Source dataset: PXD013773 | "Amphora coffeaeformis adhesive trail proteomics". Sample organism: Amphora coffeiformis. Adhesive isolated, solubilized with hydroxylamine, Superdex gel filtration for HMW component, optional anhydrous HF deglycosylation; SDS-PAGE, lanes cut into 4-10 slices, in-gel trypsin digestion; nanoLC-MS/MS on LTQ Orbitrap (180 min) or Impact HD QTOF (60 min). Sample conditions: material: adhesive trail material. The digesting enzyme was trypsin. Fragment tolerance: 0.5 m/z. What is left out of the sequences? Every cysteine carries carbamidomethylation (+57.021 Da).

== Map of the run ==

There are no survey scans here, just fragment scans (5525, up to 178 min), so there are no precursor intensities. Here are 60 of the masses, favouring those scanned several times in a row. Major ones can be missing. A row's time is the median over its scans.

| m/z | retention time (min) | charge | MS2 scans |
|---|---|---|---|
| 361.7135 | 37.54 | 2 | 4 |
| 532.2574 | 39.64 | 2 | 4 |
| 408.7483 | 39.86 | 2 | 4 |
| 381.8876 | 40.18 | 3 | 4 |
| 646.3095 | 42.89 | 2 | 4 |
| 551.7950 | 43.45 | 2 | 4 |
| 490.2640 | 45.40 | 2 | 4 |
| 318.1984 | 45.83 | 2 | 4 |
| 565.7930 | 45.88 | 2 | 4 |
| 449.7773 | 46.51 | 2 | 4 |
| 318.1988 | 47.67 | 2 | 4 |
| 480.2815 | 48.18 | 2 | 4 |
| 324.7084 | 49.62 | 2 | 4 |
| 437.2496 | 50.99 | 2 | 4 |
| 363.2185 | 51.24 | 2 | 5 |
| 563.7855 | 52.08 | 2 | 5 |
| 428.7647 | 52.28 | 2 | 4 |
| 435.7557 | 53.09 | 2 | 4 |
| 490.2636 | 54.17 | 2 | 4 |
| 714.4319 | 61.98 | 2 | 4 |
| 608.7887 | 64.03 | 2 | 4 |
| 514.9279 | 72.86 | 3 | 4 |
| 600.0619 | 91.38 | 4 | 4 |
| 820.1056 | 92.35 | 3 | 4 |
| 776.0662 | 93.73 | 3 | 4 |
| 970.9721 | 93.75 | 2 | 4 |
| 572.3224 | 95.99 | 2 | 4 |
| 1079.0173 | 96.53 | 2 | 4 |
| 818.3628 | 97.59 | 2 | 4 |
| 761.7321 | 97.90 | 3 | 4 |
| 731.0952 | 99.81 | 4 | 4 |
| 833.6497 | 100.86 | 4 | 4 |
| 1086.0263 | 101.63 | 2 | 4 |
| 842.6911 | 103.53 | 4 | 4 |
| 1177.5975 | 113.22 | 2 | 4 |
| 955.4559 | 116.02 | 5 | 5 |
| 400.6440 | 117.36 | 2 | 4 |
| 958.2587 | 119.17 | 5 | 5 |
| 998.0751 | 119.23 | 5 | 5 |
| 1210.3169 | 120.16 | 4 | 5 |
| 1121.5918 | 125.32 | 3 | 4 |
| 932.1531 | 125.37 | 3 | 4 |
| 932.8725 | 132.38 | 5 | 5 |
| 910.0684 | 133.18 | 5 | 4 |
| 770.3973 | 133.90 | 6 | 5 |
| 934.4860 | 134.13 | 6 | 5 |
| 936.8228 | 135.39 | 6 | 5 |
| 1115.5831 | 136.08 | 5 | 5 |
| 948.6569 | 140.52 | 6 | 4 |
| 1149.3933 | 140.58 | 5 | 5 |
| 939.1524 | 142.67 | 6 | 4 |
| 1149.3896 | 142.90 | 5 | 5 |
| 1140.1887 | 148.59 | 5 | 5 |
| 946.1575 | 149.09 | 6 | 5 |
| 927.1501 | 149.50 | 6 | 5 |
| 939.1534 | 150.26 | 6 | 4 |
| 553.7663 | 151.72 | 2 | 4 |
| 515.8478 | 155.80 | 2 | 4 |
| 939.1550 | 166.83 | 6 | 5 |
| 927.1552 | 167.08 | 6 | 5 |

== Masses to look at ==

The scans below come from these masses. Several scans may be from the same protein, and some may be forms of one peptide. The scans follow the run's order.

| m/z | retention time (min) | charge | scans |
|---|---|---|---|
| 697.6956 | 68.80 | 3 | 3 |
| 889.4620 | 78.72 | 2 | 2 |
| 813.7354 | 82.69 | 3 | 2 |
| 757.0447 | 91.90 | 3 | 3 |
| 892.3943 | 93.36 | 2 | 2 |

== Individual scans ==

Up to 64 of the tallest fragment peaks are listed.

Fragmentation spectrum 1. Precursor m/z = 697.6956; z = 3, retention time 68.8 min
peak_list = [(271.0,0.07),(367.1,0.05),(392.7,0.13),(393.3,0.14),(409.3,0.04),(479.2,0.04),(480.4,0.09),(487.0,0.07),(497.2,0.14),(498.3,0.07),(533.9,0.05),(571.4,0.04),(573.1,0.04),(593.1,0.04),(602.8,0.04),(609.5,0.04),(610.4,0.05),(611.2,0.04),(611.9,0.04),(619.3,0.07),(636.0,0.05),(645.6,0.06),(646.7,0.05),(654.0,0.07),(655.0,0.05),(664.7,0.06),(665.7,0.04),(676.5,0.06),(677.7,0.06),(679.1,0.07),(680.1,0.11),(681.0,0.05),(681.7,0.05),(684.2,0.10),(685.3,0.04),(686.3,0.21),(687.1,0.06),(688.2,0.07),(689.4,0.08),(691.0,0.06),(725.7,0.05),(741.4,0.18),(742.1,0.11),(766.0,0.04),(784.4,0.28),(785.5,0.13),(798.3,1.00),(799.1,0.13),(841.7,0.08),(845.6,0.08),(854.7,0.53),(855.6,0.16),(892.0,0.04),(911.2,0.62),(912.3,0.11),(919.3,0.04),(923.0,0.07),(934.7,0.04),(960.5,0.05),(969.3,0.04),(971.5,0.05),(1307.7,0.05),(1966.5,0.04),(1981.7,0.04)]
Possible peptides:
1) GNVLIIDENGPGKPPDDNVK	0.99
From: VWFD domain-containing protein (A0A516EZ43)
Peak annotations:
- 271.0: b3
- 367.1: b4-NH3
- 392.7: y7++
- 479.2: b5-H2O
- 480.4: b5-NH3
- 497.2: b5
- 533.9: y10++
- 610.4: b6
- 619.3: y12++
- 684.2: y13++
- 741.4: y14++
- 784.4: y7
- 785.5: y7 M+1
- 798.3: y15++
- 854.7: y16++
- 911.2: y17++
- 960.5: y18++
- 969.3: y9
- 1307.7: b13

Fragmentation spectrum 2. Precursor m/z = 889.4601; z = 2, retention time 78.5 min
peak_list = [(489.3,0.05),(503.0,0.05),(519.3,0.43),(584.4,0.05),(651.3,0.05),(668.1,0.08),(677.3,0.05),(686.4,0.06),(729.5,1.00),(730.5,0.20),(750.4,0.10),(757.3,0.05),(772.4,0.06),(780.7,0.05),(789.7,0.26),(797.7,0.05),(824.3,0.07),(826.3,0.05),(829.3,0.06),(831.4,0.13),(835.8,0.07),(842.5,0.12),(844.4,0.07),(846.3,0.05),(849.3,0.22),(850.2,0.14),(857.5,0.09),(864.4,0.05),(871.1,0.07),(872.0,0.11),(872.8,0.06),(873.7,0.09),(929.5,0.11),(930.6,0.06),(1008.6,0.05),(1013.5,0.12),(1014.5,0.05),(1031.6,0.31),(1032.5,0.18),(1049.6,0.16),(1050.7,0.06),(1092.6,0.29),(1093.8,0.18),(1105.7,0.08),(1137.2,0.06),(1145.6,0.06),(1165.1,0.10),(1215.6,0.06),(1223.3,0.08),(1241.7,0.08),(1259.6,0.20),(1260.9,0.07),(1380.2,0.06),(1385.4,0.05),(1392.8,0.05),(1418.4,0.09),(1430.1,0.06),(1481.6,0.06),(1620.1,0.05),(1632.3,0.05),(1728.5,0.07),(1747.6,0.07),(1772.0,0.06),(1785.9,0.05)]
Possible peptides:
1) TVQGGGSVYSIPLPAGM(+15.99)K	0.90
From: Uncharacterized protein (ACOF00016_LOCUS17209, A0A7S3LIC3)
Peak annotations:
- 519.3: y5
- 686.4: b8
- 729.5: y7
- 730.5: y7 M+1
- 789.7: y16++
- 831.4: b9-H2O
- 842.5: y8
- 849.3: b9
- 850.2: b9 M+1
- 929.5: y9
- 930.6: y9 M+1
- 1031.6: b11-H2O
- 1049.6: b11
- 1050.7: b11 M+1
- 1092.6: y10
- 1241.7: b13-H2O
- 1259.6: b13
- 1392.8: y14

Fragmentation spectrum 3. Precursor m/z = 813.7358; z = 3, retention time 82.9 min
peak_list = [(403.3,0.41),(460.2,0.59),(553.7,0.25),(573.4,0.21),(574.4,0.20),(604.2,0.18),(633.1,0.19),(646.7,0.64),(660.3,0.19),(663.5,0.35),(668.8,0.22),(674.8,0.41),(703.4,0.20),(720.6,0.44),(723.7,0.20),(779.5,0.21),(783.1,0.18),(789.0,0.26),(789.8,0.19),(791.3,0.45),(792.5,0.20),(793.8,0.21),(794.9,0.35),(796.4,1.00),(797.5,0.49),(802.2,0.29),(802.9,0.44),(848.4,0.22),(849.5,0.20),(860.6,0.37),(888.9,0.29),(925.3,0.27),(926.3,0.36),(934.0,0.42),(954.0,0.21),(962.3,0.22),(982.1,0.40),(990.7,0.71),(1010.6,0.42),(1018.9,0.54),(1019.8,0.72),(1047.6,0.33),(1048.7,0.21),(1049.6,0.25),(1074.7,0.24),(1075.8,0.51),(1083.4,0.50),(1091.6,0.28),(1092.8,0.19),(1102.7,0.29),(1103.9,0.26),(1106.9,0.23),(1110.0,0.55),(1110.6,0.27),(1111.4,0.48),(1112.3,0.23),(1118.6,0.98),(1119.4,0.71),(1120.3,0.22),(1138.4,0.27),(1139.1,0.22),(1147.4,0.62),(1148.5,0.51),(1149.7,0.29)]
Possible peptides:
1) AIASGMMLAIMMANAGGAWDNSKK	0.30
From: H(+)-exporting diphosphatase (ACOF00016_LOCUS2138, A0A7S3KXG4), if the peptide is right
Peak annotations:
- 573.4: y5-H2O
- 646.7: b13++
- 796.4: b17++
- 848.4: y7
- 925.3: b19++
- 1083.4: b22++
- 1147.4: y11 or b23++

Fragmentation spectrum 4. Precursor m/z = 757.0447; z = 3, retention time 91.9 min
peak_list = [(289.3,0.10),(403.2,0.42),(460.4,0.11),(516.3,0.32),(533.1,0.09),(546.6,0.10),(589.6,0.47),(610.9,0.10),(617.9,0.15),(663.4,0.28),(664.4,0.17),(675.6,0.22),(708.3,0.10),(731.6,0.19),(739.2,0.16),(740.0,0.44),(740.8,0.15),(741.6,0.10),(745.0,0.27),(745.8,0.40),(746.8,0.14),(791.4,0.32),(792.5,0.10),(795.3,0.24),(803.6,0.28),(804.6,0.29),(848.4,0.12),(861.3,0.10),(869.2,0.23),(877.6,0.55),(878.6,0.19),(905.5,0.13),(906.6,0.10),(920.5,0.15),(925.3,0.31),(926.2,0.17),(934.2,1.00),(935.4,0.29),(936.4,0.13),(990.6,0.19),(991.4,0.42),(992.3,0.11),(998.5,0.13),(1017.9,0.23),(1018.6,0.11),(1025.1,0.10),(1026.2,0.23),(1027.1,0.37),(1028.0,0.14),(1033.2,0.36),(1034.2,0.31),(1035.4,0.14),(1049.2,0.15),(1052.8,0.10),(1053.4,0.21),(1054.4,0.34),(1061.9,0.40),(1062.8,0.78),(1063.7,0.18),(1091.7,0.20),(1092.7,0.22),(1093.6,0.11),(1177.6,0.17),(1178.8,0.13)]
Possible peptides: unidentified

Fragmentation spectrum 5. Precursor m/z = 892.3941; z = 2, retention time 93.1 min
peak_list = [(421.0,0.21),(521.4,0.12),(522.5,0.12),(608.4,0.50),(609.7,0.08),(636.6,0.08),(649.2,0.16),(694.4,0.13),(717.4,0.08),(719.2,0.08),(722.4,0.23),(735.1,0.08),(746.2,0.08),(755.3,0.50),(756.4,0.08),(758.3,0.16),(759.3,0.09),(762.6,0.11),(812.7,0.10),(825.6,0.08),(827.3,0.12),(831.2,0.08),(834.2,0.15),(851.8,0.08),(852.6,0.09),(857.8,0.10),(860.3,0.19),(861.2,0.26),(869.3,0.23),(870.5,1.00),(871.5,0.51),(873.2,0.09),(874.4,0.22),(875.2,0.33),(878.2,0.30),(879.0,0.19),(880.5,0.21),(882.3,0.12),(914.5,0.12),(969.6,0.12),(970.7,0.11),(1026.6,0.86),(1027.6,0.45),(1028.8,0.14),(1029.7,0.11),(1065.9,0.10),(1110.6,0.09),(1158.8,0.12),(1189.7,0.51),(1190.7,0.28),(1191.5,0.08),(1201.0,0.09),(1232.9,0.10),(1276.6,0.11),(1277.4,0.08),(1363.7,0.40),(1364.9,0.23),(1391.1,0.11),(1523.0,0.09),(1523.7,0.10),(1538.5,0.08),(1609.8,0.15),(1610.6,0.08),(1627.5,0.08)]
Possible peptides:
1) M(+15.99)LCSSYGVDFSQFAR	0.99
From: VWFD domain-containing protein (A0A516EZ43)
Peak annotations:
- 421.0: b3
- 521.4: y4
- 608.4: y5
- 755.3: y6
- 756.4: y6 M+1
- 758.3: b6
- 759.3: b6 M+1
- 762.6: y13++
- 870.5: y7
- 871.5: y7 M+1
- 914.5: b8
- 969.6: y8
- 1026.6: y9
- 1027.6: y9 M+1
- 1189.7: y10
- 1190.7: y10 M+1
- 1276.6: y11
- 1363.7: y12
- 1364.9: y12 M+1
- 1523.7: y13
- 1538.5: b13
- 1609.8: b14
- 1610.6: b14 M+1

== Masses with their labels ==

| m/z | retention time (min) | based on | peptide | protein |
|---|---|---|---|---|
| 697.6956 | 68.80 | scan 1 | GNVLIIDENGPGKPPDDNVK | VWFD domain-containing protein (A0A516EZ43) |
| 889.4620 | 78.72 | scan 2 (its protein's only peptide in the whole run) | TVQGGGSVYSIPLPAGM(+15.99)K | Uncharacterized protein (A0A7S3LIC3) (rests on one peptide) |
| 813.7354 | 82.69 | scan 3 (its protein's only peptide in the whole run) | AIASGMMLAIMMANAGGAWDNSKK (only a guess) | H(+)-exporting diphosphatase (A0A7S3KXG4), if the peptide is right (rests on one peptide) |
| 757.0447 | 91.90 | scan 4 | unknown | - |
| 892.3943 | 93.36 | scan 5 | M(+15.99)LCSSYGVDFSQFAR | VWFD domain-containing protein (A0A516EZ43) |

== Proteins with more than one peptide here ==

- Scans 1 and 5: 2 peptides of VWFD domain-containing protein (A0A516EZ43). These scans cover residues 20-34 and 129-148 of its 500 residues.